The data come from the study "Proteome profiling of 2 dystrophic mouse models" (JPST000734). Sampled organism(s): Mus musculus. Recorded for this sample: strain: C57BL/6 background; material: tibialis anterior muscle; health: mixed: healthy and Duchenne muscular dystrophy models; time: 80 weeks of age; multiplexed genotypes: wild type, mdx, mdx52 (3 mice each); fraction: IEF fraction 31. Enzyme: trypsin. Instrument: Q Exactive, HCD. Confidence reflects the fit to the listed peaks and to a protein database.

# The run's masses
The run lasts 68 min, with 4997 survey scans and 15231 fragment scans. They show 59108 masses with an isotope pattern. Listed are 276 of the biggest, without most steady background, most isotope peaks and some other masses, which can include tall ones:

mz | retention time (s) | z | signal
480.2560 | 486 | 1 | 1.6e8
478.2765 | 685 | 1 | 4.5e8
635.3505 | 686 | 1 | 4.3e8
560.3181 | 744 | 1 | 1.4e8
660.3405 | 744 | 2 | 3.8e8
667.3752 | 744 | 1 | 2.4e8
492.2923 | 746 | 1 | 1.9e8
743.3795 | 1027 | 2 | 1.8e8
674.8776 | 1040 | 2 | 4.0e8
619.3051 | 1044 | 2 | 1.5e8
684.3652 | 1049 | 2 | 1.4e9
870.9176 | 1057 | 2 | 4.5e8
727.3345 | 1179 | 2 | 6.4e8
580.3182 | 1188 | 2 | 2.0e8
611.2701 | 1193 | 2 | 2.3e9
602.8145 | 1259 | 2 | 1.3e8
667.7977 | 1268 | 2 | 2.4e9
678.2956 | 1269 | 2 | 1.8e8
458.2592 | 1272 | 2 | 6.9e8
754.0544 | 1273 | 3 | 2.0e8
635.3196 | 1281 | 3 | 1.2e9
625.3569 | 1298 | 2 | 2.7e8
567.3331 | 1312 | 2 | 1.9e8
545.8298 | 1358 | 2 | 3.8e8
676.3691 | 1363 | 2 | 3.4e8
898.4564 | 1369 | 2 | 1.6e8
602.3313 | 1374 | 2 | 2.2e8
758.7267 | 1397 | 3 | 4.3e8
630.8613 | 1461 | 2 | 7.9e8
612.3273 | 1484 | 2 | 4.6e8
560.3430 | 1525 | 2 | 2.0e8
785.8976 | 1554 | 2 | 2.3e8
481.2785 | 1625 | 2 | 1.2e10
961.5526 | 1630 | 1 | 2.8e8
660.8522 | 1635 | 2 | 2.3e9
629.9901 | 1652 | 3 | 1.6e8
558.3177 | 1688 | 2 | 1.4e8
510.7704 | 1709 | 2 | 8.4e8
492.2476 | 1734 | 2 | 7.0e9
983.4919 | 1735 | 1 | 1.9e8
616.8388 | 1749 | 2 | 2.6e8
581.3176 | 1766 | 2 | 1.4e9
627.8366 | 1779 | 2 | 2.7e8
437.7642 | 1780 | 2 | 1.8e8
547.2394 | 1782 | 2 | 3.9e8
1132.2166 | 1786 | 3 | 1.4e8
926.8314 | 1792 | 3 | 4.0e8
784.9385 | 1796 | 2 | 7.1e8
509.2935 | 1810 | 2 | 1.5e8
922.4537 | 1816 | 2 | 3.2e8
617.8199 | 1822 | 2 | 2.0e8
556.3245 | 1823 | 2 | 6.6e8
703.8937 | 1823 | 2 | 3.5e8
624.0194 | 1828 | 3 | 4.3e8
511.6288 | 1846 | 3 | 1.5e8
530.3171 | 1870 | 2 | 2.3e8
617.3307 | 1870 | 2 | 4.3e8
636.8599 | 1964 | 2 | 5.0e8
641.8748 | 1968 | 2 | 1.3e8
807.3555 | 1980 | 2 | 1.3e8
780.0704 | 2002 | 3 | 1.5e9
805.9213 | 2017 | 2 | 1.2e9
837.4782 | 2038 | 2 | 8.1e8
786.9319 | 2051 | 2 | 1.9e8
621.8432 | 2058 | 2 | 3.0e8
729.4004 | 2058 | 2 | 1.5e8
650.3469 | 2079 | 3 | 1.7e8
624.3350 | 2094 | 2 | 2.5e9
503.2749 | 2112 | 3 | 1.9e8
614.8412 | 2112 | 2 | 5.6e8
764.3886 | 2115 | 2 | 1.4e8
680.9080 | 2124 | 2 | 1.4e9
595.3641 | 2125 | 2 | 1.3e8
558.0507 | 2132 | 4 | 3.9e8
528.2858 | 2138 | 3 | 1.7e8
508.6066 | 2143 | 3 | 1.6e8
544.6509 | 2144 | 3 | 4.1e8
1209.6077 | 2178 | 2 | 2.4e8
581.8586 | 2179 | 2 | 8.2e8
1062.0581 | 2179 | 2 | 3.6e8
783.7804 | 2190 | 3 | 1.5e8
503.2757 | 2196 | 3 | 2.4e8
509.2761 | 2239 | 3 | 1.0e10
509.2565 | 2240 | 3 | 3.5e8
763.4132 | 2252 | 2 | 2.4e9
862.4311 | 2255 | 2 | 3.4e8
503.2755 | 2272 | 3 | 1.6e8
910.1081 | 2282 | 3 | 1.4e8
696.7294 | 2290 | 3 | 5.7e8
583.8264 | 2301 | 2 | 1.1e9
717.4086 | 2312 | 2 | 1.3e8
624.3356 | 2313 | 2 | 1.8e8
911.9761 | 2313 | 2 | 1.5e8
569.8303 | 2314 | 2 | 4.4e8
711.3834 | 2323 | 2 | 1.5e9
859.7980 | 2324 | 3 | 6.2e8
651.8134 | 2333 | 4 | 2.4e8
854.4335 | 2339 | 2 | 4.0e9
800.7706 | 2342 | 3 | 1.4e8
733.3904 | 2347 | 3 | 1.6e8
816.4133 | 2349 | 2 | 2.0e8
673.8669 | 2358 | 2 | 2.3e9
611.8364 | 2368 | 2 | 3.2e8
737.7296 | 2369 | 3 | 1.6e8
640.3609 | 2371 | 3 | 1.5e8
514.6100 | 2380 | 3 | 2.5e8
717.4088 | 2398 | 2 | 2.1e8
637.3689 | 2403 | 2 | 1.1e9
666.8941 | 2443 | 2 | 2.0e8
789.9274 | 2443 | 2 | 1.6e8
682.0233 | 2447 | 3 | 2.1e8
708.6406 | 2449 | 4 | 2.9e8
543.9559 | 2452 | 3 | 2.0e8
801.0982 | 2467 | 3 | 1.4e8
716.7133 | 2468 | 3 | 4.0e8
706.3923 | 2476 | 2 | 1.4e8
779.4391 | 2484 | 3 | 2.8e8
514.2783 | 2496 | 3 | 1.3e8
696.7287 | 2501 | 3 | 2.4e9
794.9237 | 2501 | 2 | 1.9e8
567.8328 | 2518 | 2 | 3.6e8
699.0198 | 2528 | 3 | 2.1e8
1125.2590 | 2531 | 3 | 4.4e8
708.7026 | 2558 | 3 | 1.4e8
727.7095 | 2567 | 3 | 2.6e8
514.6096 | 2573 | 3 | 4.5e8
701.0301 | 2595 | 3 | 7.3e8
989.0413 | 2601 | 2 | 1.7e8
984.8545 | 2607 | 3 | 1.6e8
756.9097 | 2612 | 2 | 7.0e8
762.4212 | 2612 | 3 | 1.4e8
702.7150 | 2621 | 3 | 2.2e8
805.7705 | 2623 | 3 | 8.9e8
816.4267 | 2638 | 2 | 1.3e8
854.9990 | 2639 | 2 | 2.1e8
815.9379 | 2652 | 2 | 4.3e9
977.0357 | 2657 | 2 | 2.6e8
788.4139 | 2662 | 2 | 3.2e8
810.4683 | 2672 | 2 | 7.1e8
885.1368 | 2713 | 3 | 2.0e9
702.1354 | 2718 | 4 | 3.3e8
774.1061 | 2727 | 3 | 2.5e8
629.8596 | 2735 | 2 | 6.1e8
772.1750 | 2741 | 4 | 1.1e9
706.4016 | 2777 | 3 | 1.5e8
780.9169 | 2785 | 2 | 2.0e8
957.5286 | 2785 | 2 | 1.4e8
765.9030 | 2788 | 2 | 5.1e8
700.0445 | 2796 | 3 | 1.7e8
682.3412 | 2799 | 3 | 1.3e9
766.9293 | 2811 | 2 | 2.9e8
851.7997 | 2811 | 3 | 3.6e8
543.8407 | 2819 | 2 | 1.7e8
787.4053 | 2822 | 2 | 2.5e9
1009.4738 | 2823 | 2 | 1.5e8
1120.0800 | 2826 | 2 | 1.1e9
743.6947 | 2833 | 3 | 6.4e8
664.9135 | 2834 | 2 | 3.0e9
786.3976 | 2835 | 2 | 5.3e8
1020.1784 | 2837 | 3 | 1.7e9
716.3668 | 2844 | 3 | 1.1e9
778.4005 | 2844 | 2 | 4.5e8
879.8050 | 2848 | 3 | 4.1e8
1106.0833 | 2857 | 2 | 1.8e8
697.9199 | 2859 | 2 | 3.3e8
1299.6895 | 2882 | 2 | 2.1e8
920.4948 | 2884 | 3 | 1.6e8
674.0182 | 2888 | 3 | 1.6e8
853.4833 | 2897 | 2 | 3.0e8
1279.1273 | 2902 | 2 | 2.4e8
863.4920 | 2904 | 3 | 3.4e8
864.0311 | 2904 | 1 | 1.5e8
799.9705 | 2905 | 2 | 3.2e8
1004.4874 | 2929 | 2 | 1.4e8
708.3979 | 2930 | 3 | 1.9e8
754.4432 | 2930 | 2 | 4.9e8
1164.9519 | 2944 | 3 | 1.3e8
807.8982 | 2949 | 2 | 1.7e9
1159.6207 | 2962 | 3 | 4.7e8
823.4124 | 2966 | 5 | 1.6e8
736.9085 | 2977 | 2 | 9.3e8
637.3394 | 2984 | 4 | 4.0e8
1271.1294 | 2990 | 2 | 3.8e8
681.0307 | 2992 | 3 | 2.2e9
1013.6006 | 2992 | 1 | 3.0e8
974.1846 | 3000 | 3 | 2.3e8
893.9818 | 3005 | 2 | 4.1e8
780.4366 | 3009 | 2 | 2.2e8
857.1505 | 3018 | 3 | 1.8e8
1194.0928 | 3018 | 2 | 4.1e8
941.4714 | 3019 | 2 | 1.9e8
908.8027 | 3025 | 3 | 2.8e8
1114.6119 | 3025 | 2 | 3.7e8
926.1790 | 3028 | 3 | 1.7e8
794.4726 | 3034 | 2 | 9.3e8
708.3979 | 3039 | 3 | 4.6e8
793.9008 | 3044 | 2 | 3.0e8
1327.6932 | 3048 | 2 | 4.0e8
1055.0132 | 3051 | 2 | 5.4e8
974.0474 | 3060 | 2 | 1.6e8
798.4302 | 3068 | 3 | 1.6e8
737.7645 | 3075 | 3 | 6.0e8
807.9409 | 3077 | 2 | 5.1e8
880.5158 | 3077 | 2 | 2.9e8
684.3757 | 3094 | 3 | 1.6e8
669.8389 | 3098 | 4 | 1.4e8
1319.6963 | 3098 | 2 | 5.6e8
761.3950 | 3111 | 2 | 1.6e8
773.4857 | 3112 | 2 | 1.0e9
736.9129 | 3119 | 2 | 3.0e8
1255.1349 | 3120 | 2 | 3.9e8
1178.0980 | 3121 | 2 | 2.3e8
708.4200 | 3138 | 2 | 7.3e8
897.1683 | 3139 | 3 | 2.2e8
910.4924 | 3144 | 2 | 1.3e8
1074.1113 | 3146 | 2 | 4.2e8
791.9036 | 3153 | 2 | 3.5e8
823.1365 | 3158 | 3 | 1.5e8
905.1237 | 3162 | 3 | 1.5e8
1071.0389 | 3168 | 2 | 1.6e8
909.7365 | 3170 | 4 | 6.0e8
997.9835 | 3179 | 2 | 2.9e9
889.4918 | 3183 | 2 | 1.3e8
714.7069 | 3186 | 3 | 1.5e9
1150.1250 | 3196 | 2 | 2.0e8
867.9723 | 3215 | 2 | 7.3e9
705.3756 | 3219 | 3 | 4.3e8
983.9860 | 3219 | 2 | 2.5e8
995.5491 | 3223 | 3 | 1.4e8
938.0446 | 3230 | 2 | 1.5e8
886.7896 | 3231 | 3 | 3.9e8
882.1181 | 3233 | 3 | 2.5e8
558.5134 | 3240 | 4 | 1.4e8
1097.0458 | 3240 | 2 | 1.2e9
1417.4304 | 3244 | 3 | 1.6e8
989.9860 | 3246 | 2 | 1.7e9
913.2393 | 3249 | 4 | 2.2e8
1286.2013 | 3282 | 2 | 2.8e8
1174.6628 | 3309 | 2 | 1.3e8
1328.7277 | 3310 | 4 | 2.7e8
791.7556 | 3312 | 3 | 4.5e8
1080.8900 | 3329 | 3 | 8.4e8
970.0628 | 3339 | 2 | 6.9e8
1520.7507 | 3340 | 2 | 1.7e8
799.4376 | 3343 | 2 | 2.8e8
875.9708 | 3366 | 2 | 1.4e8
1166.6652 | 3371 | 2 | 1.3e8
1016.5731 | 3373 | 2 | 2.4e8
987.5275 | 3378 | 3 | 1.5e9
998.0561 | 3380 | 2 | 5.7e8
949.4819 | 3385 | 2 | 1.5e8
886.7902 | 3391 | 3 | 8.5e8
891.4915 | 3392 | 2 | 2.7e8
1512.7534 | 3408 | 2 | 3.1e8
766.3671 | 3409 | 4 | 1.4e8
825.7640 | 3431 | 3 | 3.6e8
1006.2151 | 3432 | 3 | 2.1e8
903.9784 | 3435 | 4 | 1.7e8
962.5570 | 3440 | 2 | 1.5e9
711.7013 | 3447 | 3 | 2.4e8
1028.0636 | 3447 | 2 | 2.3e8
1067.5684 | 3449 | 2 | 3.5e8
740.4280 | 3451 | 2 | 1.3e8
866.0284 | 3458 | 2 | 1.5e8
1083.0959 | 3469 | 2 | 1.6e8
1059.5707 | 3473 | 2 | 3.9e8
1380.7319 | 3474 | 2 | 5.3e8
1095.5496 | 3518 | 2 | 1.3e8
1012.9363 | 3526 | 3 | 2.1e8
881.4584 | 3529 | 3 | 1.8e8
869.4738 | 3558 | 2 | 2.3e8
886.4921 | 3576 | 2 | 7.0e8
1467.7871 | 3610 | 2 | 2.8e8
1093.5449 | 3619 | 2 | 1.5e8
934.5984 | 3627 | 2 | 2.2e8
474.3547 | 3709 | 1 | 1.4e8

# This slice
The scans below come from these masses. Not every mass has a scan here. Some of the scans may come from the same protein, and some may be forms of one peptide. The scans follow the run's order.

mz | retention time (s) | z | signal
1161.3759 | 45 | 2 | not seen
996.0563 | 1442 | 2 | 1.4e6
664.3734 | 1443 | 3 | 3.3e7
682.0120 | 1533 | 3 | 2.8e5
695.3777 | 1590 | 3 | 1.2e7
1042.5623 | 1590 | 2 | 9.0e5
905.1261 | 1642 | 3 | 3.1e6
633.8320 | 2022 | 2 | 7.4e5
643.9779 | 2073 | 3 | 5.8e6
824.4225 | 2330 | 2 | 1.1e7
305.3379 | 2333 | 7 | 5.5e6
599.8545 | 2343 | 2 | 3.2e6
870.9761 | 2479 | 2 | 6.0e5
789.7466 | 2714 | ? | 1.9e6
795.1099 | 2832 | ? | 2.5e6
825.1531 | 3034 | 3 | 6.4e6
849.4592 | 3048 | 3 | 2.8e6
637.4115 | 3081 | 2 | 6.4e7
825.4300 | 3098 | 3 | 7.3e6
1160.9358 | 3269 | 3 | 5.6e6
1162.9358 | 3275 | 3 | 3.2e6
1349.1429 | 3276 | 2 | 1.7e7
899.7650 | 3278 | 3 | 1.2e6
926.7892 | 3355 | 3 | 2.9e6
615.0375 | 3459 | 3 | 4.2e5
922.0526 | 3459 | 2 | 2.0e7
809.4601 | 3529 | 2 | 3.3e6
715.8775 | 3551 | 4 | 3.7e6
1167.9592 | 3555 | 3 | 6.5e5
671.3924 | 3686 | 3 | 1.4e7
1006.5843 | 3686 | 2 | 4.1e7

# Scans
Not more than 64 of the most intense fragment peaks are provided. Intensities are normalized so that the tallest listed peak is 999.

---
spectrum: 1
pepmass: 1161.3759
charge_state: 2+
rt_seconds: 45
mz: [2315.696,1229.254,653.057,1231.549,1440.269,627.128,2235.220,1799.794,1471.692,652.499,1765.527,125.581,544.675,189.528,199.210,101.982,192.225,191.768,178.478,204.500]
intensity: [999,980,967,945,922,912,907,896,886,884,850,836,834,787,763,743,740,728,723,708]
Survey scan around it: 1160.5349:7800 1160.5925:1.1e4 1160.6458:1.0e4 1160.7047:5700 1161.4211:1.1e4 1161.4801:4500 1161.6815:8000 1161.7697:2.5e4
Best hit: none found

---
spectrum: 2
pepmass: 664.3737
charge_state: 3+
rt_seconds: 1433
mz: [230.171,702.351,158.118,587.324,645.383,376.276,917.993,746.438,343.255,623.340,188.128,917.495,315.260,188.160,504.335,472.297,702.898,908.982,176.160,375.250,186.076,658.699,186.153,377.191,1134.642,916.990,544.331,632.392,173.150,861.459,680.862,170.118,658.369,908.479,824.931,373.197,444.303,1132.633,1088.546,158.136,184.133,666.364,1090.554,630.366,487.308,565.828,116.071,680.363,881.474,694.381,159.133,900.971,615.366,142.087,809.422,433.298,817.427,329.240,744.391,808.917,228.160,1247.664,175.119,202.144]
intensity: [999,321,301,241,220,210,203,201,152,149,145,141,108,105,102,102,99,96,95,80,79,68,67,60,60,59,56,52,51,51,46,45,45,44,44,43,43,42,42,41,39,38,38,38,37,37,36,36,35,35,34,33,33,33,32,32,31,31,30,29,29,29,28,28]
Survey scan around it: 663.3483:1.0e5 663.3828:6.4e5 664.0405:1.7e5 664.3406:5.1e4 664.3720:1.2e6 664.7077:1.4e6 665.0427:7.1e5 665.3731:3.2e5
Best hit: (+229.16)-LEDDAK(+229.16)DNQQK(+229.16)
Est. probability: 0.99
Assigned peaks:
230.171 → whole tag
702.351 → b4
587.324 → b3
645.383 → y7(2+)
376.276 → y1
746.438 → y4
343.255 → b1
623.340 → b7(2+)
315.260 → a1
504.335 → y2
472.297 → b2
702.898 → y8(2+)
658.699 → precursor-NH3(3+)
544.331 → int. DAK(+229.16)
632.392 → y3
861.459 → y5
680.862 → b8(2+) isotope
658.369 → precursor-H2O(3+)
824.931 → y10(2+)
444.303 → a2
487.308 → y2-NH3
565.828 → b6(2+)
680.363 → b8(2+)
694.381 → y8-NH3(2+)
615.366 → y3-NH3
744.391 → b9(2+)

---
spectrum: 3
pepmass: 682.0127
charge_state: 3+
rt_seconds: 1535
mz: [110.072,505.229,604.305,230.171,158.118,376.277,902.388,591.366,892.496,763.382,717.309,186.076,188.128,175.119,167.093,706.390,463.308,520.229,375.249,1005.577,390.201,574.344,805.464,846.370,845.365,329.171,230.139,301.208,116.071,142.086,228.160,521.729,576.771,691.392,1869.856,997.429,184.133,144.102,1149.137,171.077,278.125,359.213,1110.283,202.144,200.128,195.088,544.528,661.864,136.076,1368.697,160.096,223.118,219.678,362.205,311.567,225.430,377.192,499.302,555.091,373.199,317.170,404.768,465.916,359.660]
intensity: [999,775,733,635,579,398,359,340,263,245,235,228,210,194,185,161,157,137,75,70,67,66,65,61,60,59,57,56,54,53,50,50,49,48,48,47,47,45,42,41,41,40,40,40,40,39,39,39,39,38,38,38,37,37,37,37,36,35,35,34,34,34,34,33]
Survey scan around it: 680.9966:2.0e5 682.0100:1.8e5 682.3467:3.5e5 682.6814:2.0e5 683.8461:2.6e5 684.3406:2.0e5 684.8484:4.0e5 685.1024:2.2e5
Best hit: (+229.16)-C(+57.02)DPDQGHLSVDQSK(+229.16)
Est. probability: 0.99
Assigned peaks:
110.072 → H immonium
505.229 → b2
230.171 → whole tag
376.277 → y1
902.388 → b6
591.366 → y3
892.496 → y6
717.309 → b4
167.093 → int. GH-CO
706.390 → y4
463.308 → y2
520.229 → b7(2+)
1005.577 → y7
390.201 → b1
574.344 → y3-NH3
805.464 → y5
846.370 → b5 isotope
845.365 → b5
576.771 → b8(2+)
195.088 → int. GH
362.205 → a1

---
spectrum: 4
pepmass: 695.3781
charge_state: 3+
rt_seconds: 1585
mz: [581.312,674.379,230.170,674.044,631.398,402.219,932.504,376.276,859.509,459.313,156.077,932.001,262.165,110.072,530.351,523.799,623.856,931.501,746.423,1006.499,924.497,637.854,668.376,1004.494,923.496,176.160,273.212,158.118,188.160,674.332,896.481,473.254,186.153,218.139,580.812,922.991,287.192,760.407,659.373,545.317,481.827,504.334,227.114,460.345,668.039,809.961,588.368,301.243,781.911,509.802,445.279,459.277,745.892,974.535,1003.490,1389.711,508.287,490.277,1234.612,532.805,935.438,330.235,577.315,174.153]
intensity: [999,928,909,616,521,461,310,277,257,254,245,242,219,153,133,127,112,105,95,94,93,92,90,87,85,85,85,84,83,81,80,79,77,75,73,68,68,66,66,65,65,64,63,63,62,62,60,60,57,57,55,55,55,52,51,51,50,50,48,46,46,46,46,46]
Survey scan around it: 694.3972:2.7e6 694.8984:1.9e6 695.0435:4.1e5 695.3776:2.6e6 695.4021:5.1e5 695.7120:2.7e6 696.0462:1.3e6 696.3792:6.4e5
Best hit: (+229.16)-GDASK(+229.16)EDIDTAM(+15.99)K(+229.16)
Est. probability: 0.99
Assigned peaks:
581.312 → b7(2+)
674.379 → precursor-CH4SO(3+) isotope
230.170 → whole tag
674.044 → precursor-CH4SO(3+)
631.398 → y4-CH4SO
402.219 → b2
376.276 → y1
859.509 → y6-CH4SO
459.313 → y2-CH4SO
530.351 → y3-CH4SO
523.799 → b6(2+)
746.423 → y5-CH4SO
637.854 → b8(2+)
473.254 → b3
287.192 → b1
459.277 → b5(2+)
745.892 → b10(2+)
974.535 → y7-CH4SO

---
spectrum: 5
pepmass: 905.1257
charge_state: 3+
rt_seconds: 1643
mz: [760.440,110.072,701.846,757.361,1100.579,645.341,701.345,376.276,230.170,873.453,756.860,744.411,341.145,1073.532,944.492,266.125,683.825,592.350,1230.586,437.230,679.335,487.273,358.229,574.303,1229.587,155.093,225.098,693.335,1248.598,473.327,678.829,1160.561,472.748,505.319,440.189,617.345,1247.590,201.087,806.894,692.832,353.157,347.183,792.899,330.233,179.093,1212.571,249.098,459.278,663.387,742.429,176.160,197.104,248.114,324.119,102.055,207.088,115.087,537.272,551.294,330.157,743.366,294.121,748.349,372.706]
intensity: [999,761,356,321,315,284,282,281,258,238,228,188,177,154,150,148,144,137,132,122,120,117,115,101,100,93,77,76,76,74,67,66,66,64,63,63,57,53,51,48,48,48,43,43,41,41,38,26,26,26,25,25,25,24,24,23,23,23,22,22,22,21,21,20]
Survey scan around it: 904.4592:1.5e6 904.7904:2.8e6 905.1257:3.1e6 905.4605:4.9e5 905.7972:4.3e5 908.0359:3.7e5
Best hit: (+229.16)-QESAVEAESSHQVPQDPASEK(+229.16) via the M+2 peak
Est. probability: 0.99
Assigned peaks:
760.440 → y5
110.072 → H immonium
757.361 → b12(2+) isotope
1100.579 → y8
645.341 → b4
376.276 → y1
230.170 → whole tag
873.453 → b6
756.860 → b12(2+)
744.411 → b5
341.145 → int. PQD
1073.532 → b8
944.492 → b7
266.125 → int. HQ
683.825 → b11-H2O(2+)
592.350 → y3
1230.586 → b10-H2O isotope
487.273 → b2
358.229 → b1
574.303 → b3
1229.587 → b10-H2O
225.098 → int. SH
693.335 → b11(2+) isotope
1248.598 → b10 isotope
1160.561 → b9
505.319 → y2
440.189 → int. SSHQ
617.345 → a4
1247.590 → b10
201.087 → int. EA
692.832 → b11(2+)
353.157 → int. SHQ
330.233 → a1
459.278 → a2
663.387 → y4
742.429 → y5-H2O
197.104 → int. SH-CO
102.055 → E immonium
207.088 → int. SH-H2O
748.349 → b12-NH3(2+)

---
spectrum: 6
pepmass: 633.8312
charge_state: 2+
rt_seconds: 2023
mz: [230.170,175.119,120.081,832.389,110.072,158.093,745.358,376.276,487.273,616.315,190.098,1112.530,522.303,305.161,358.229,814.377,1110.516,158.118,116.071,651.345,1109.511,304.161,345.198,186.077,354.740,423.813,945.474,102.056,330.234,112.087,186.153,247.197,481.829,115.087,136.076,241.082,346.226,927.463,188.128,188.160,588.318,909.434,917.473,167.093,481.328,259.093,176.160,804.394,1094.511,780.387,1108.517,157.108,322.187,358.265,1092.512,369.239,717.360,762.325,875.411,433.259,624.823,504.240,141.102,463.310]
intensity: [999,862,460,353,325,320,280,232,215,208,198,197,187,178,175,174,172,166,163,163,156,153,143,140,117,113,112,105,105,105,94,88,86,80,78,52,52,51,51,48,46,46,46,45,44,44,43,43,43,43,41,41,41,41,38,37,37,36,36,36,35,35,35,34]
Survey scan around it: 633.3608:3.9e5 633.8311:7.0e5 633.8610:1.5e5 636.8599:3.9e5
Best hit: (+229.16)-QEEESLFR
Est. probability: 0.99
Assigned peaks:
230.170 → whole tag
175.119 → y1
120.081 → F immonium
832.389 → b5
158.093 → y1-NH3
745.358 → b4
487.273 → b2
616.315 → b3
522.303 → y4
305.161 → y2-NH3
358.229 → b1
814.377 → b5-H2O
651.345 → y5
945.474 → b6
102.056 → E immonium
330.234 → a1
112.087 → R-NH3 immonium
241.082 → int. EE-H2O
927.463 → b6-H2O
588.318 → a3
909.434 → y7
917.473 → a6
259.093 → int. EE
804.394 → a5
780.387 → y6
157.108 → y1-H2O
322.187 → y2
717.360 → a4
624.823 → precursor-H2O(2+)

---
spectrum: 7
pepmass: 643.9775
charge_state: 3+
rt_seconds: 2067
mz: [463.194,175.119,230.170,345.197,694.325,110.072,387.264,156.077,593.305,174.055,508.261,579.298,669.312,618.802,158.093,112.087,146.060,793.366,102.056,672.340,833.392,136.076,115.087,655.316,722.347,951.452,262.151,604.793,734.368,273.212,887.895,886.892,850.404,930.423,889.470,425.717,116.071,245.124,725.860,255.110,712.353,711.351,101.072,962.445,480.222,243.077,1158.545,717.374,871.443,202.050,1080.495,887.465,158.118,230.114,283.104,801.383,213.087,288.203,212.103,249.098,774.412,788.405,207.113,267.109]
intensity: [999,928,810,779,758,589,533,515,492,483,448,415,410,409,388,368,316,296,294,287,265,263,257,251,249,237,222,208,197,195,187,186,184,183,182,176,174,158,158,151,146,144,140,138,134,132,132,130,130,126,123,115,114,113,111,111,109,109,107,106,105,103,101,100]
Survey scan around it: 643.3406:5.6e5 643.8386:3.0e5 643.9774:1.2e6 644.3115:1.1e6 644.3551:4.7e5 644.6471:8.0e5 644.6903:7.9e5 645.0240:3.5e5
Best hit: (+229.16)-DYADRETQELW(+31.99)SR
Est. probability: 0.90
Assigned peaks:
463.194 → y3-NH3
175.119 → y1
230.170 → whole tag
345.197 → b1
694.325 → b4
593.305 → y4
508.261 → b2
579.298 → b3
669.312 → b9(2+)
618.802 → y9(2+)
158.093 → y1-NH3
112.087 → R-NH3 immonium
793.366 → y12(2+)
102.056 → E immonium
833.392 → b5-NH3
136.076 → Y immonium
722.347 → y5
951.452 → y7
262.151 → y2
604.793 → b8(2+)
850.404 → y6
425.717 → b5(2+)
245.124 → y2-NH3
725.860 → b10(2+)
101.072 → Q immonium
962.445 → b6-NH3
480.222 → y3
230.114 → int. TQ
212.103 → int. TQ-H2O

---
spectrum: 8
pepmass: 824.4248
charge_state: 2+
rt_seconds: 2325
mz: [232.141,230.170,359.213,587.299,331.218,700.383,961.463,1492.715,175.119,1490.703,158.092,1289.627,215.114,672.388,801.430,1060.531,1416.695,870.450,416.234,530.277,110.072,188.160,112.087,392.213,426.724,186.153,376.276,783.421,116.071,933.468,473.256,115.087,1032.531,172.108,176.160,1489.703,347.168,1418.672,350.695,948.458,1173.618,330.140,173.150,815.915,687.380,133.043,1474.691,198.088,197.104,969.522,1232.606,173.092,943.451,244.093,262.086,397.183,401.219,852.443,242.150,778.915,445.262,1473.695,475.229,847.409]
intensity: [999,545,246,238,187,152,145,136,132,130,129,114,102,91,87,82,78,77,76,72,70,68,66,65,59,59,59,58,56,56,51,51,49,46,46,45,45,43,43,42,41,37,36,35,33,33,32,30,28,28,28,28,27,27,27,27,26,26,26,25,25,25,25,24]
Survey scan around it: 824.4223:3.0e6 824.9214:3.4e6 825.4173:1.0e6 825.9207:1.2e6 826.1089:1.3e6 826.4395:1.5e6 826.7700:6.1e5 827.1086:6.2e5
Best hit: (+229.16)-EGGGGITC(+57.02)VLQDGR
Est. probability: 0.99
Assigned peaks:
232.141 → y2
230.170 → whole tag
359.213 → b1
587.299 → b5
331.218 → a1
700.383 → b6
961.463 → b8
175.119 → y1
158.092 → y1-NH3
1289.627 → y13
215.114 → y2-NH3
672.388 → a6
801.430 → b7
1060.531 → b9
1416.695 → b12
416.234 → b2
530.277 → b4
112.087 → R-NH3 immonium
783.421 → b7-H2O
933.468 → a8
473.256 → b3
1032.531 → a9
347.168 → y3
948.458 → y8
1173.618 → b10
330.140 → y3-NH3
815.915 → precursor-NH3(2+)
687.380 → y6
133.043 → C(cam) immonium
1232.606 → y12
943.451 → b8-H2O
244.093 → int. QD
262.086 → int. TC(+57.02)
242.150 → int. LQ
445.262 → a3
475.229 → y4
847.409 → y7

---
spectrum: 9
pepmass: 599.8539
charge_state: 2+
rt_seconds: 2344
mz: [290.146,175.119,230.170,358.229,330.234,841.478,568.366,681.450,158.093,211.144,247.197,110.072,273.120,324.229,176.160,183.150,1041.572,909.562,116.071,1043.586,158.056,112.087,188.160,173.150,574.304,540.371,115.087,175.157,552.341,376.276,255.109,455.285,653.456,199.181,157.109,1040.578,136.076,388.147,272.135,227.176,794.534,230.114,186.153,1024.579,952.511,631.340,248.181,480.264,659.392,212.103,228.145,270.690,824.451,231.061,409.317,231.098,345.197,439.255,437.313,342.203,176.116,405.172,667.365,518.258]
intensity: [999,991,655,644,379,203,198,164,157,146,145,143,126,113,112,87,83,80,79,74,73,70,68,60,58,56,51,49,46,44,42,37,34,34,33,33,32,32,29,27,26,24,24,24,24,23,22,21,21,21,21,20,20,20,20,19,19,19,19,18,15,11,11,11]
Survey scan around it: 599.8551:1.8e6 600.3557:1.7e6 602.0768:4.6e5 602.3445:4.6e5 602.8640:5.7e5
Best hit: (+229.16)-QPLLLDDR
Est. probability: 0.99
Assigned peaks:
290.146 → y2
175.119 → y1
230.170 → whole tag
358.229 → b1
330.234 → a1
841.478 → y7
568.366 → b3
681.450 → b4
158.093 → y1-NH3
211.144 → int. PL
273.120 → y2-NH3
324.229 → int. PLL
183.150 → int. PL-CO
909.562 → b6
112.087 → R-NH3 immonium
540.371 → a3
552.341 → int. PLLLD
455.285 → b2
653.456 → a4
199.181 → int. LL-CO
157.109 → y1-H2O
388.147 → y3-NH3
272.135 → y2-H2O
227.176 → int. LL
794.534 → b5
1024.579 → b7
631.340 → y5
824.451 → y7-NH3
231.061 → int. DD
437.313 → int. PLLL
342.203 → int. LLD
405.172 → y3
667.365 → int. PLLLDD
518.258 → y4

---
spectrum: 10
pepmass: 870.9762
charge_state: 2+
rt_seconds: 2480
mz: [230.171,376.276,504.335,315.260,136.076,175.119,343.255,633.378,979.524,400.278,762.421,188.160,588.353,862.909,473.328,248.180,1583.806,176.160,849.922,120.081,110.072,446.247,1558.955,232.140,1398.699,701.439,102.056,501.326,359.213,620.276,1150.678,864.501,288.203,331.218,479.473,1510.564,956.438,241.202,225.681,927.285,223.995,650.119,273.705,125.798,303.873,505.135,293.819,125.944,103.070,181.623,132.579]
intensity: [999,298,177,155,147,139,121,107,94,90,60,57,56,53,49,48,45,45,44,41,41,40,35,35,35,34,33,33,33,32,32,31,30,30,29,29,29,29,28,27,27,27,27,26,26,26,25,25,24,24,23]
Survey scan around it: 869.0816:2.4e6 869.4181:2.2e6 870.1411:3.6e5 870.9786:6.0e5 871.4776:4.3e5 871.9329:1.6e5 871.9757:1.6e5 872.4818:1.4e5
Best hit: (+229.16)-IGTSLYDEEGAK(+229.16)
Est. probability: 0.99
Assigned peaks:
230.171 → whole tag
376.276 → y1
504.335 → y3
315.260 → a1
136.076 → Y immonium
343.255 → b1
633.378 → y4
979.524 → b7
400.278 → b2
762.421 → y5
588.353 → b4
473.328 → a3
1398.699 → y11
701.439 → b5
102.056 → E immonium
501.326 → b3
864.501 → b6

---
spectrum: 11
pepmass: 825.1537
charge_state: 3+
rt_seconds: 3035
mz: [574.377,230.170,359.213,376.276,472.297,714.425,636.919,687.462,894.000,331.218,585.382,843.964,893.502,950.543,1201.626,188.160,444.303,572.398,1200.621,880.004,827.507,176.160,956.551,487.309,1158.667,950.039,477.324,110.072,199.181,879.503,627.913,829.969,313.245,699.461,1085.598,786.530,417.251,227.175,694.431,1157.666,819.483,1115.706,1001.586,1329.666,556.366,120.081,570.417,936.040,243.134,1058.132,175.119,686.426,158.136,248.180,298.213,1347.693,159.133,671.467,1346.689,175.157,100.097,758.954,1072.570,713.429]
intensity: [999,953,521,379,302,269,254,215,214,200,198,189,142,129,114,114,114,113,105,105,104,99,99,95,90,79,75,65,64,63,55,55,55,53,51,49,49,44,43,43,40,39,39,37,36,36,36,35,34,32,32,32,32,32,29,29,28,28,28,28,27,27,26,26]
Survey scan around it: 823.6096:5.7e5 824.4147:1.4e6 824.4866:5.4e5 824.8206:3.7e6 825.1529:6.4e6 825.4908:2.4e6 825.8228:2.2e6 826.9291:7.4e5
Best hit: (+229.16)-EILELEEDEK(+229.16)VIPTK(+229.16) via the M+1 peak
Est. probability: 0.99
Assigned peaks:
574.377 → y3
230.170 → whole tag
359.213 → b1
376.276 → y1
472.297 → b2
714.425 → b4
636.919 → y7(2+)
687.462 → y4
894.000 → b11(2+) isotope
331.218 → a1
585.382 → b3
843.964 → b10(2+)
893.502 → b11(2+)
950.543 → b12(2+) isotope
1201.626 → b8 isotope
444.303 → a2
572.398 → y6(2+)
1200.621 → b8
827.507 → b5
956.551 → b6
487.309 → int. EK(+229.16)
950.039 → b12(2+)
477.324 → y2
199.181 → int. IL-CO
627.913 → y7-H2O(2+)
699.461 → int. EK(+229.16)VI
1085.598 → b7
786.530 → y5
227.175 → int. IL
694.431 → y8(2+)
1329.666 → b9
556.366 → y3-H2O
570.417 → int. K(+229.16)VI
243.134 → int. LE
686.426 → a4
758.954 → y9(2+)

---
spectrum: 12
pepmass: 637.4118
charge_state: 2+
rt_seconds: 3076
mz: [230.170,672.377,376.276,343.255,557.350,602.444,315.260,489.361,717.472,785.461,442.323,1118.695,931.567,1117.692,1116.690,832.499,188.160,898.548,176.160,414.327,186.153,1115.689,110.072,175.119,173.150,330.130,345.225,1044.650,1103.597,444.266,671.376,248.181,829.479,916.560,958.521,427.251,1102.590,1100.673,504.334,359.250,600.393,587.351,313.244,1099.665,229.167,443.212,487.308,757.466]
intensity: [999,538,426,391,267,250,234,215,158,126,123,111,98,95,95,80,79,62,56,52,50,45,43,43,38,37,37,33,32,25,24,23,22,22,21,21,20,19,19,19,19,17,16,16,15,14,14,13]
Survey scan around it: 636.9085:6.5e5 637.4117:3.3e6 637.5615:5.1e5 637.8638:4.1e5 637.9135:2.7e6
Best hit: (+229.16)-LVDDILK(+229.16)
Est. probability: 0.99
Assigned peaks:
230.170 → whole tag
672.377 → b4
376.276 → y1
343.255 → b1
557.350 → b3
602.444 → y3
315.260 → a1
489.361 → y2
717.472 → y4
785.461 → b5
442.323 → b2
931.567 → y6
832.499 → y5
898.548 → b6
414.327 → a2
330.130 → int. VDD
359.250 → y1-NH3
443.212 → int. VDDI
757.466 → a5

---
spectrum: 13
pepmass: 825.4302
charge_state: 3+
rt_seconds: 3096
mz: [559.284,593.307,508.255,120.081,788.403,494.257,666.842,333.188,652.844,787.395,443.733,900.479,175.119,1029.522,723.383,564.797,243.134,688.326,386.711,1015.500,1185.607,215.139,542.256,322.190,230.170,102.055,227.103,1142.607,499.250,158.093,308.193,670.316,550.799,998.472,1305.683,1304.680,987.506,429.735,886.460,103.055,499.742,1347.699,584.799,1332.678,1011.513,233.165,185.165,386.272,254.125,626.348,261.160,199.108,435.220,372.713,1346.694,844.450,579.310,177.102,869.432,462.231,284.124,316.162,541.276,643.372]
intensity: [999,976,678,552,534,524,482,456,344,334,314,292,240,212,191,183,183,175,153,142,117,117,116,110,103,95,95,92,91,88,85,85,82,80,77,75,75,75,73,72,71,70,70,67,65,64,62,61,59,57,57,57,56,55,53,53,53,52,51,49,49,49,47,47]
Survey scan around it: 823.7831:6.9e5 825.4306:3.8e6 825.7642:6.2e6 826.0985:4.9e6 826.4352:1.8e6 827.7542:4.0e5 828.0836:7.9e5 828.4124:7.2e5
Best hit: (+229.16)-RQEENELGFLEIVEPEGTR
Est. probability: 0.99
Assigned peaks:
559.284 → y5
593.307 → b8(2+)
508.255 → b6(2+)
120.081 → F immonium
666.842 → b9(2+)
333.188 → y3
787.395 → y7
443.733 → b5(2+)
900.479 → y8
175.119 → y1
1029.522 → y9
723.383 → b10(2+)
564.797 → b7(2+)
243.134 → int. EL
688.326 → y6
386.711 → b4(2+)
1015.500 → b6
1185.607 → b8
215.139 → int. EL-CO
542.256 → y5-NH3
322.190 → b3(2+)
230.170 → whole tag
102.055 → E immonium
227.103 → int. EP
1142.607 → y10
499.250 → b6-H2O(2+)
158.093 → y1-NH3
670.316 → y6-H2O
998.472 → b6-NH3
1305.683 → a9 isotope
1304.680 → a9
987.506 → a6
886.460 → b5
499.742 → b6-NH3(2+)
1347.699 → y12 isotope
584.799 → b8-NH3(2+)
1332.678 → b9
1011.513 → y9-H2O
233.165 → int. FL-CO
386.272 → b1
626.348 → b3-NH3
261.160 → int. FL
199.108 → int. EP-CO
435.220 → b5-NH3(2+)
1346.694 → y12
844.450 → b12(2+)
869.432 → b5-NH3
462.231 → y4
284.124 → int. PEG
316.162 → y3-NH3
541.276 → y5-H2O
643.372 → b3

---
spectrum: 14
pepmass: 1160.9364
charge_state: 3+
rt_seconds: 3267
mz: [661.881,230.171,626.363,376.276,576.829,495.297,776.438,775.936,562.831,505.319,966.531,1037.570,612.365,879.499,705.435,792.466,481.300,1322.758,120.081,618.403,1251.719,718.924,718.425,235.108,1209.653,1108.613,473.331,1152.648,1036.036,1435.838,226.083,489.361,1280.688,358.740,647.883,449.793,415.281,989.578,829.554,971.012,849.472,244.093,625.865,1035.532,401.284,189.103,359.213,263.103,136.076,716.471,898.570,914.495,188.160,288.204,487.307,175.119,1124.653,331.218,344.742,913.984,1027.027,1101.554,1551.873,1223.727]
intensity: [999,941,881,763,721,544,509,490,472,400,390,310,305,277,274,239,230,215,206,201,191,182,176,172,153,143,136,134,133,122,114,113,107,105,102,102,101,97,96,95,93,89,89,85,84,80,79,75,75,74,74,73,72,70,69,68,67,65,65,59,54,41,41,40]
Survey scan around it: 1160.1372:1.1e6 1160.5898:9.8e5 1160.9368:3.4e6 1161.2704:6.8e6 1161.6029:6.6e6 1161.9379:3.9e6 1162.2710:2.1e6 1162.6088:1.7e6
Best hit: (+229.16)-EK(+229.16)LC(+57.02)YVALDFENEMATAASSSSLEK(+229.16)
Est. probability: 0.99
Assigned peaks:
661.881 → b7(2+)
230.171 → whole tag
626.363 → b6(2+)
376.276 → y1
576.829 → b5(2+)
495.297 → b4(2+)
776.438 → b9(2+) isotope
775.936 → b9(2+)
505.319 → y2
966.531 → y7
1037.570 → y8
879.499 → y6
705.435 → y4
792.466 → y5
1322.758 → b7
120.081 → F immonium
618.403 → y3
1251.719 → b6
718.924 → b8(2+) isotope
718.425 → b8(2+)
235.108 → int. DF-CO
1209.653 → y10
1108.613 → y9
1152.648 → b5
1036.036 → b13(2+) isotope
1435.838 → b8
226.083 → int. EN-H2O
1280.688 → y11
358.740 → b2(2+)
415.281 → b3(2+)
989.578 → b4
829.554 → b3
971.012 → b12(2+)
849.472 → b10(2+)
244.093 → int. EN
1035.532 → b13(2+)
359.213 → b1
263.103 → int. DF
136.076 → Y immonium
716.471 → b2
487.307 → y2-H2O
1124.653 → a5
331.218 → a1
913.984 → b11(2+)
1027.027 → b13-NH3(2+)
1223.727 → a6

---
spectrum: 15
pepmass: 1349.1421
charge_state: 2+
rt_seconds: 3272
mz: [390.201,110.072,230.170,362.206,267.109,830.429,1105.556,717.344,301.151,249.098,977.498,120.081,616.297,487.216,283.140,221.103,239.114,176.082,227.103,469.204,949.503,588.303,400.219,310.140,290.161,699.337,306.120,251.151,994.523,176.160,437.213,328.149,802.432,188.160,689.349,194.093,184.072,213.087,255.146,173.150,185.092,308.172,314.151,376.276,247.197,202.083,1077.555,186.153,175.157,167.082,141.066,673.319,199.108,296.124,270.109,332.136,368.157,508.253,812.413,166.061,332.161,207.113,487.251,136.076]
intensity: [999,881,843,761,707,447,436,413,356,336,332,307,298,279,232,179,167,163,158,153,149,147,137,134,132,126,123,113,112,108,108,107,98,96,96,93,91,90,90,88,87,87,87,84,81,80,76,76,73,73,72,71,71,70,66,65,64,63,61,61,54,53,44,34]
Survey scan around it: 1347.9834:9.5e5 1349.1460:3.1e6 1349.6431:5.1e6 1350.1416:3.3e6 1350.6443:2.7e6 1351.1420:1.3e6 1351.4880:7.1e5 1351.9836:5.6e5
Best hit: (+229.16)-C(+57.02)PETLFQPSFIGM(+15.99)ESAGIHETT
Est. probability: 0.85
Competing matches: (+229.16)-C(+57.02)PETLFQP(+15.99)SFIGMESAGIHETT 0.05
These differ only in where the modification sits.
Assigned peaks for the leading candidate:
390.201 → b1
110.072 → H immonium
230.170 → whole tag
362.206 → a1
267.109 → int. HE
830.429 → b5
1105.556 → b7
717.344 → b4
249.098 → int. HE-H2O
977.498 → b6
120.081 → F immonium
616.297 → b3
487.216 → y4
239.114 → int. HE-CO
227.103 → int. PE
469.204 → y4-H2O
949.503 → a6
588.303 → a3
310.140 → int. PET-H2O
699.337 → b4-H2O
251.151 → int. IH
437.213 → int. GIHE
328.149 → int. PET
802.432 → a5
689.349 → a4
185.092 → int. PS
308.172 → int. GIH
314.151 → int. PSF-H2O
1077.555 → a7
167.082 → int. PS-H2O
199.108 → int. PE-CO
368.157 → int. HET
812.413 → b5-H2O
332.161 → int. PSF
487.251 → b2

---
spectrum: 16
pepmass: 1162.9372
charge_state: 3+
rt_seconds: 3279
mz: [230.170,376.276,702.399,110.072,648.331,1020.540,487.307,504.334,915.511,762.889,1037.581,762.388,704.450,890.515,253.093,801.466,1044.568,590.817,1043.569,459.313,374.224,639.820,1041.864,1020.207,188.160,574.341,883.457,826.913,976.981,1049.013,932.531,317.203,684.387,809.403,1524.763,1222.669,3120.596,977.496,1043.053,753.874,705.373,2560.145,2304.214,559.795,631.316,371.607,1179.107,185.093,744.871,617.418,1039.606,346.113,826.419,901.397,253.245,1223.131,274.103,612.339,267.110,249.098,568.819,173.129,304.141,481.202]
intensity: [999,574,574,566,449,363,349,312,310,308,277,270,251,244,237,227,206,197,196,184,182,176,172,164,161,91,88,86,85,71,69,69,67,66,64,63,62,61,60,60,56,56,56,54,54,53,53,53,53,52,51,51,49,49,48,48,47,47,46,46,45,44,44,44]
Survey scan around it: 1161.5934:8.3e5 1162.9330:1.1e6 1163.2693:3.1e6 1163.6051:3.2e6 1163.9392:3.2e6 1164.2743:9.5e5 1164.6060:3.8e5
Best hit: (+229.16)-SGLSQVNQHDIDQLQSDAVNAFGESLQK(+229.16)
Est. probability: 0.99
Assigned peaks:
230.170 → whole tag
376.276 → y1
702.399 → b5
110.072 → H immonium
648.331 → b10(2+)
487.307 → b3
504.334 → y2
915.511 → b7
762.889 → b12(2+) isotope
1037.581 → y7
762.388 → b12(2+)
704.450 → y4
890.515 → y6
253.093 → int. HD
801.466 → b6
1044.568 → b8 isotope
590.817 → b9(2+)
1043.569 → b8
459.313 → a3
374.224 → b2
639.820 → b10-NH3(2+)
574.341 → b4
826.913 → b13(2+) isotope
317.203 → b1
684.387 → b5-H2O
1222.669 → y9
753.874 → b12-NH3(2+)
617.418 → y3
826.419 → b13(2+)
274.103 → int. SDA
481.202 → int. HDID

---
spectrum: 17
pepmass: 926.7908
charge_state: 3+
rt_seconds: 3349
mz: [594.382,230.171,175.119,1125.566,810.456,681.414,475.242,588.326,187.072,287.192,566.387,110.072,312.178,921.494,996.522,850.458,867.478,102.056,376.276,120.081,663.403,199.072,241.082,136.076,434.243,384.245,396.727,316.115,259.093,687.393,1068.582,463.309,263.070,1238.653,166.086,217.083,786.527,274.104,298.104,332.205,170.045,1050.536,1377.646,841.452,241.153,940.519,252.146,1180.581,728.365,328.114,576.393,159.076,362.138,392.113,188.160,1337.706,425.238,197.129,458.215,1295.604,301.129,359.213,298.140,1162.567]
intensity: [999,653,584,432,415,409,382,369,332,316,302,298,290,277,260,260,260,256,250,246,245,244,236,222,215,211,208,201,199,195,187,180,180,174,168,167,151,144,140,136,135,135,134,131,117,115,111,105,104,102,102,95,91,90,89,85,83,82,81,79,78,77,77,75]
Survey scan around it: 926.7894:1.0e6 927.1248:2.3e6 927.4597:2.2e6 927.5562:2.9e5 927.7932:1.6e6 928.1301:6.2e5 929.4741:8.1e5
Best hit: (+229.16)-GPPLSEGEELVM(+15.99)DEEAYVLYHR
Est. probability: 0.99
Assigned peaks:
594.382 → b4
230.171 → whole tag
175.119 → y1
1125.566 → b9
810.456 → b6
681.414 → b5
475.242 → y3
588.326 → y4
187.072 → int. EG
287.192 → b1
566.387 → a4
110.072 → H immonium
312.178 → y2
921.494 → y7
996.522 → b8
850.458 → y6
867.478 → b7
102.056 → E immonium
663.403 → b5-H2O
199.072 → int. SE-H2O
241.082 → int. EE-H2O
136.076 → Y immonium
384.245 → b2
316.115 → int. EGE
259.093 → int. EE
687.393 → y5
263.070 → int. M(+15.99)D
1238.653 → b10
217.083 → int. SE
274.104 → int. SEG
298.104 → int. EGE-H2O
1050.536 → y8
1377.646 → y11-CH4SO
159.076 → int. EG-CO
362.138 → int. VM(+15.99)D
392.113 → int. M(+15.99)DE
1337.706 → b11
458.215 → y3-NH3
301.129 → int. YH

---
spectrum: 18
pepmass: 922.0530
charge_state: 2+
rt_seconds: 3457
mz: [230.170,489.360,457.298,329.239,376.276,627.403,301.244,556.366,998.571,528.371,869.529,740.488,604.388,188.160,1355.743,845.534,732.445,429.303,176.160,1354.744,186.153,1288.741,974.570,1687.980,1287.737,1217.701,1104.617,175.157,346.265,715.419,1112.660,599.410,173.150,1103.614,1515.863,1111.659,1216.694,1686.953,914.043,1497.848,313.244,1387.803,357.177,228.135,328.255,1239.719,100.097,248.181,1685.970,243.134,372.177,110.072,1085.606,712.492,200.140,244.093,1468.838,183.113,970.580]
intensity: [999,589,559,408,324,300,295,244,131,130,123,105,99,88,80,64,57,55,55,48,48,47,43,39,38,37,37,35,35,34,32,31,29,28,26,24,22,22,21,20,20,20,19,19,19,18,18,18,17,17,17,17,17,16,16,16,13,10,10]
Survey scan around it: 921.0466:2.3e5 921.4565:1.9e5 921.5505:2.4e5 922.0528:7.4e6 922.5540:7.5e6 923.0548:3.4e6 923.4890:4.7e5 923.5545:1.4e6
Best hit: (+229.16)-VQVALEELQDLK(+229.16)
Est. probability: 0.99
Assigned peaks:
230.170 → whole tag
489.360 → y2
457.298 → b2
329.239 → b1
376.276 → y1
627.403 → b4
301.244 → a1
556.366 → b3
998.571 → b7
528.371 → a3
869.529 → b6
740.488 → b5
604.388 → y3
1355.743 → b10 isotope
845.534 → y5
732.445 → y4
429.303 → a2
1354.744 → b10
1288.741 → y9 isotope
974.570 → y6
1287.737 → y9
1104.617 → y7 isotope
715.419 → y4-NH3
1112.660 → b8 isotope
599.410 → a4
1103.614 → y7
1111.659 → b8
1216.694 → y8
1497.848 → y11-NH3
357.177 → int. LQD
228.135 → int. QV
1239.719 → b9
243.134 → int. LE
372.177 → int. LEE
1085.606 → y7-H2O
712.492 → a5
200.140 → int. QV-CO
244.093 → int. QD
970.580 → a7

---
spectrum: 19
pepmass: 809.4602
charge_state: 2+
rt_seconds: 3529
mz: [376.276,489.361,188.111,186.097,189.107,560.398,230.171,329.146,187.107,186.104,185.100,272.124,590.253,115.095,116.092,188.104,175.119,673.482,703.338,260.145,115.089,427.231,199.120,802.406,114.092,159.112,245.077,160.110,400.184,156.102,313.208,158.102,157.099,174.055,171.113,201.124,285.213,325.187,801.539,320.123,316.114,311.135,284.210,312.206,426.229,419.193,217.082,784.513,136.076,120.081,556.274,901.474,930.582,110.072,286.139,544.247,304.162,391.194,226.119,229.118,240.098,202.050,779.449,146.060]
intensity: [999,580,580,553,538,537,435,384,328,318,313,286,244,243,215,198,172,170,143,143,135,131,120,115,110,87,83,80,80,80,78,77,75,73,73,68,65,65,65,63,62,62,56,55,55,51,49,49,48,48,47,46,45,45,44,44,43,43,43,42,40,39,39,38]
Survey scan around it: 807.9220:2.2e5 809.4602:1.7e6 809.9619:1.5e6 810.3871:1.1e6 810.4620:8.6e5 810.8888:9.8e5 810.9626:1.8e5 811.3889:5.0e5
Best hit: no reliable match

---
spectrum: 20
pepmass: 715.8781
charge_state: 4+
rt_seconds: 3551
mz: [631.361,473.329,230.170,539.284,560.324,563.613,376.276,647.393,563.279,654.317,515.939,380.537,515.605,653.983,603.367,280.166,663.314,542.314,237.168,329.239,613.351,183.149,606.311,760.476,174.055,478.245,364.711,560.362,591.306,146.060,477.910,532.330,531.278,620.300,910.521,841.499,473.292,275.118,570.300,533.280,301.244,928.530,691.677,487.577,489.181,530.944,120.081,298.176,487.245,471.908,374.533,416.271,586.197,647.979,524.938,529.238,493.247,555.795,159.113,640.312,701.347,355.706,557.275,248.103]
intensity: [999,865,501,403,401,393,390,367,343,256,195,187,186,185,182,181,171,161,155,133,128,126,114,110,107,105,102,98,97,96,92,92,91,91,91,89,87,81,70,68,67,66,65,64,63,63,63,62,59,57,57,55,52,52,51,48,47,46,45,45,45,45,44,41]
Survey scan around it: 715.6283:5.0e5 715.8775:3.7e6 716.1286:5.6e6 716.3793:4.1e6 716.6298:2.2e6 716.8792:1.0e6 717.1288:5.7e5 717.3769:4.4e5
Best hit: not identified

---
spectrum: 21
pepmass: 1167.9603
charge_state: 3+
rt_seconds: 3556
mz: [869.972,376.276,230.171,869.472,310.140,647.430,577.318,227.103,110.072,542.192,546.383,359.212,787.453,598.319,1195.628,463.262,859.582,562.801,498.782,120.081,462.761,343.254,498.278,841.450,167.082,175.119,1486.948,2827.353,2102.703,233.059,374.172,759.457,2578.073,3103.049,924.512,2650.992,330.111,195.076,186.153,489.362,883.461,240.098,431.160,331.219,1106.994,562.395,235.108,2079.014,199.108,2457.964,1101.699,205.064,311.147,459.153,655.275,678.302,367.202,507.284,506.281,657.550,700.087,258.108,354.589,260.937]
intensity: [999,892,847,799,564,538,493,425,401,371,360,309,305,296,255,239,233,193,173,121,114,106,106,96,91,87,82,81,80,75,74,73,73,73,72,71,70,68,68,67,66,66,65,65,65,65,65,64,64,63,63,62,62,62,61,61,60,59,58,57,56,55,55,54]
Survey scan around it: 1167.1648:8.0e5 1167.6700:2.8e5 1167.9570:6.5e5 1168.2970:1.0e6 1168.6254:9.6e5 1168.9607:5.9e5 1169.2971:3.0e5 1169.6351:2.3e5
Best hit: (+229.16)-Q(+0.98)FAPIHAEAPEFIEM(+15.99)SVEQEILVTGIK(+229.16)
Est. probability: 0.95
Assigned peaks:
376.276 → y1
230.171 → whole tag
647.430 → y4
577.318 → b3
227.103 → int. PE
110.072 → H immonium
546.383 → y3
359.212 → b1
787.453 → b5
598.319 → b9(2+)
1195.628 → b9
859.582 → y6
562.801 → b8(2+)
120.081 → F immonium
462.761 → b6(2+)
498.278 → b7(2+)
841.450 → b13(2+)
374.172 → int. PEF
759.457 → a5
924.512 → b6
489.362 → y2
240.098 → int. EQ-H2O
331.219 → a1
199.108 → int. PE-CO
1101.699 → y8
506.281 → b2
258.108 → int. EQ

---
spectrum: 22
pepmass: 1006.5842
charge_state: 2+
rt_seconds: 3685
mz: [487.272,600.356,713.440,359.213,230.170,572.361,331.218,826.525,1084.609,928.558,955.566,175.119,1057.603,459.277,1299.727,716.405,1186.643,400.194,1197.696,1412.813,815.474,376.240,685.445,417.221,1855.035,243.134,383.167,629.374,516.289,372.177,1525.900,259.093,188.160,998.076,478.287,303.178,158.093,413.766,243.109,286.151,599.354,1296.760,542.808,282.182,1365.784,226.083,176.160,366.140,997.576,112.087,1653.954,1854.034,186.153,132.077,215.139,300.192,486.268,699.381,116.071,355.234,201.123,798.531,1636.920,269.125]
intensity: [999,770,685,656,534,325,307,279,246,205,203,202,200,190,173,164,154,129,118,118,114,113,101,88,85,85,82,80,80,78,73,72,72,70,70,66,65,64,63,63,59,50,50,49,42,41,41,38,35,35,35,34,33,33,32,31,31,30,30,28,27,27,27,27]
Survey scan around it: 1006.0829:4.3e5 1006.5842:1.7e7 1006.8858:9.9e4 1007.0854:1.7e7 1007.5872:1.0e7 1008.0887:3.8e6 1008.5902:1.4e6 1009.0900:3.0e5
Best hit: (+229.16)-EQLLLEELVSLVNQR
Est. probability: 0.99
Assigned peaks:
487.272 → b2
600.356 → b3
713.440 → b4
359.213 → b1
230.170 → whole tag
572.361 → a3
331.218 → a1
826.525 → b5
1084.609 → b7
928.558 → y8
955.566 → b6
175.119 → y1
1057.603 → y9
459.277 → a2
1299.727 → y11
716.405 → y6
1186.643 → y10
400.194 → y3-NH3
1197.696 → b8
1412.813 → y12
815.474 → y7
685.445 → a4
417.221 → y3
243.134 → int. LE
629.374 → y5
516.289 → y4
372.177 → int. LEE
1525.900 → y13
259.093 → int. EE
998.076 → precursor-NH3(2+)
303.178 → y2
158.093 → y1-NH3
243.109 → int. NQ
286.151 → y2-NH3
1296.760 → b9
282.182 → int. LVS-H2O
1365.784 → b10-H2O
997.576 → precursor-H2O(2+)
112.087 → R-NH3 immonium
1653.954 → y14
215.139 → int. LE-CO
300.192 → int. LVS
699.381 → y6-NH3
355.234 → int. QLL
201.123 → int. SL
798.531 → a5
1636.920 → y14-NH3

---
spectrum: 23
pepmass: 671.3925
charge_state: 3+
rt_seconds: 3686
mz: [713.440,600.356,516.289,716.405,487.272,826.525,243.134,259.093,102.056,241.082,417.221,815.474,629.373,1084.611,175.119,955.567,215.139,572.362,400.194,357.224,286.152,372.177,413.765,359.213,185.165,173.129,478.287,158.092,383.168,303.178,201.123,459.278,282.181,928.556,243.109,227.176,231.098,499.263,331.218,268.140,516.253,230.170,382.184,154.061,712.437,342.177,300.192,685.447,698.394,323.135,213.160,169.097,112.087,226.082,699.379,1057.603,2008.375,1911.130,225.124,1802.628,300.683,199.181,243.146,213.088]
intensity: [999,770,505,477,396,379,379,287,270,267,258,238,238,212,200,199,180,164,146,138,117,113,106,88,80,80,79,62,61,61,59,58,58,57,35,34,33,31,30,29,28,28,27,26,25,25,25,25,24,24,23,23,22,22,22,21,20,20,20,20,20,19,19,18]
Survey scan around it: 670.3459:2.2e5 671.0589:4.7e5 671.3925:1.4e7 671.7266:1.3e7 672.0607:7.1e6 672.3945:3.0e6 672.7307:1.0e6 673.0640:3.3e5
Same neutral mass as scan 22, in a different charge state and at about the same time. The peaks in common include scan 22's y2, y3, y4, y5, y6, y7, y8 and y9.
Best hit: (+229.16)-EQLLLEELVSLVNQR
Est. probability: 0.99
Assigned peaks:
713.440 → b4
600.356 → b3
516.289 → y4
716.405 → y6
487.272 → b2
826.525 → b5
243.134 → int. LE
259.093 → int. EE
102.056 → E immonium
241.082 → int. EE-H2O
417.221 → y3
815.474 → y7
629.373 → y5
1084.611 → b7
175.119 → y1
955.567 → b6
215.139 → int. LE-CO
572.362 → a3
400.194 → y3-NH3
286.152 → y2-NH3
372.177 → int. LEE
359.213 → b1
185.165 → int. LV-CO
173.129 → int. SL-CO
158.092 → y1-NH3
303.178 → y2
201.123 → int. SL
459.278 → a2
282.181 → int. LVS-H2O
928.556 → y8
243.109 → int. NQ
227.176 → int. LL
231.098 → int. EE-CO
499.263 → y4-NH3
331.218 → a1
230.170 → whole tag
342.177 → int. VNQ
300.192 → int. LVS
685.447 → a4
698.394 → y6-H2O
213.160 → int. LV
112.087 → R-NH3 immonium
699.379 → y6-NH3
1057.603 → y9
225.124 → int. LE-H2O
199.181 → int. LL-CO

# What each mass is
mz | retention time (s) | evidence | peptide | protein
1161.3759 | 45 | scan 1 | unknown | -
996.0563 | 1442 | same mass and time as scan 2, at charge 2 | (+229.16)-LEDDAK(+229.16)DNQQK(+229.16) | Dync1h1
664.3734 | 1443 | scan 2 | (+229.16)-LEDDAK(+229.16)DNQQK(+229.16) | Dync1h1
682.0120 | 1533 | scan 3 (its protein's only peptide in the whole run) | (+229.16)-C(+57.02)DPDQGHLSVDQSK(+229.16) | Peak1 (rests on one peptide)
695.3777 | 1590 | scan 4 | (+229.16)-GDASK(+229.16)EDIDTAM(+15.99)K(+229.16) | Hadh
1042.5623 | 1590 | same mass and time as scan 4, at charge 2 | (+229.16)-GDASK(+229.16)EDIDTAM(+15.99)K(+229.16) | Hadh
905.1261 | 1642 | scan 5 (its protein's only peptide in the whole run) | (+229.16)-QESAVEAESSHQVPQDPASEK(+229.16) via the M+2 peak | Tacc2 (rests on one peptide)
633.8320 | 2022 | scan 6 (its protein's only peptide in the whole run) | (+229.16)-QEEESLFR | Kif16b (rests on one peptide)
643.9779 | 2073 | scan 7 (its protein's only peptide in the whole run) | (+229.16)-DYADRETQELW(+31.99)SR | Fn3k (rests on one peptide)
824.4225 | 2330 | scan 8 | (+229.16)-EGGGGITC(+57.02)VLQDGR | Cpox
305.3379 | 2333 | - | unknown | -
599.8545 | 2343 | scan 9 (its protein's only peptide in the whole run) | (+229.16)-QPLLLDDR | Neo1 (rests on one peptide)
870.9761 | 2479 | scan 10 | (+229.16)-IGTSLYDEEGAK(+229.16) | Pgk1
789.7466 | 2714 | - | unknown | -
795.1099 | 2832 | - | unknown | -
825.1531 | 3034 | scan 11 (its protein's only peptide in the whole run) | (+229.16)-EILELEEDEK(+229.16)VIPTK(+229.16) via the M+1 peak | Prune2 (rests on one peptide)
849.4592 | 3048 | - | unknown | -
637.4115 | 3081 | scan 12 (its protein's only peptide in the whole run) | (+229.16)-LVDDILK(+229.16) | Rab12 (rests on one peptide)
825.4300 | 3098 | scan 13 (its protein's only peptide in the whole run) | (+229.16)-RQEENELGFLEIVEPEGTR | Prune2 (rests on one peptide)
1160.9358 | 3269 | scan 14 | (+229.16)-EK(+229.16)LC(+57.02)YVALDFENEMATAASSSSLEK(+229.16) | Acta1 (or a close relative)
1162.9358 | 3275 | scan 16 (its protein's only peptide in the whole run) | (+229.16)-SGLSQVNQHDIDQLQSDAVNAFGESLQK(+229.16) | Nup205 (rests on one peptide)
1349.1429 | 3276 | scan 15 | (+229.16)-C(+57.02)PETLFQPSFIGM(+15.99)ESAGIHETT (site uncertain) | Acta1 (or a close relative)
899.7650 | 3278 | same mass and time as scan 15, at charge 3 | (+229.16)-C(+57.02)PETLFQPSFIGM(+15.99)ESAGIHETT (site uncertain) | Acta1 (or a close relative)
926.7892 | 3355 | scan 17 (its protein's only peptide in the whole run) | (+229.16)-GPPLSEGEELVM(+15.99)DEEAYVLYHR | Grwd1 (rests on one peptide)
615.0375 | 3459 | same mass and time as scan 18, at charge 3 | (+229.16)-VQVALEELQDLK(+229.16) | Dync1h1
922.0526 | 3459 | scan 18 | (+229.16)-VQVALEELQDLK(+229.16) | Dync1h1
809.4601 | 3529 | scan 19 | unknown | -
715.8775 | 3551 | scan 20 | unknown | -
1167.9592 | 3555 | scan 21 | (+229.16)-Q(+0.98)FAPIHAEAPEFIEM(+15.99)SVEQEILVTGIK(+229.16) | Atp5f1b
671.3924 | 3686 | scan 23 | (+229.16)-EQLLLEELVSLVNQR | Ehbp1l1
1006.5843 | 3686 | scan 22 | (+229.16)-EQLLLEELVSLVNQR | Ehbp1l1

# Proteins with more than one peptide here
- Scans 2 and 18: 2 peptides of Cytoplasmic dynein 1 heavy chain 1 (Dync1h1, Q9JHU4). These scans cover residues 1317-1328 and 3417-3427 of its 4644 residues.
- Scans 11 and 13: 2 peptides of Protein prune homolog 2 (Prune2, Q52KR3). These scans cover residues 1652-1670 and 2489-2503 of its 3084 residues.
- Scans 14 and 15: 2 peptides of Actin, alpha skeletal muscle (Acta1, P68134). These scans cover residues 216-240 and 259-280 of its 377 residues. Each could also come from a close relative.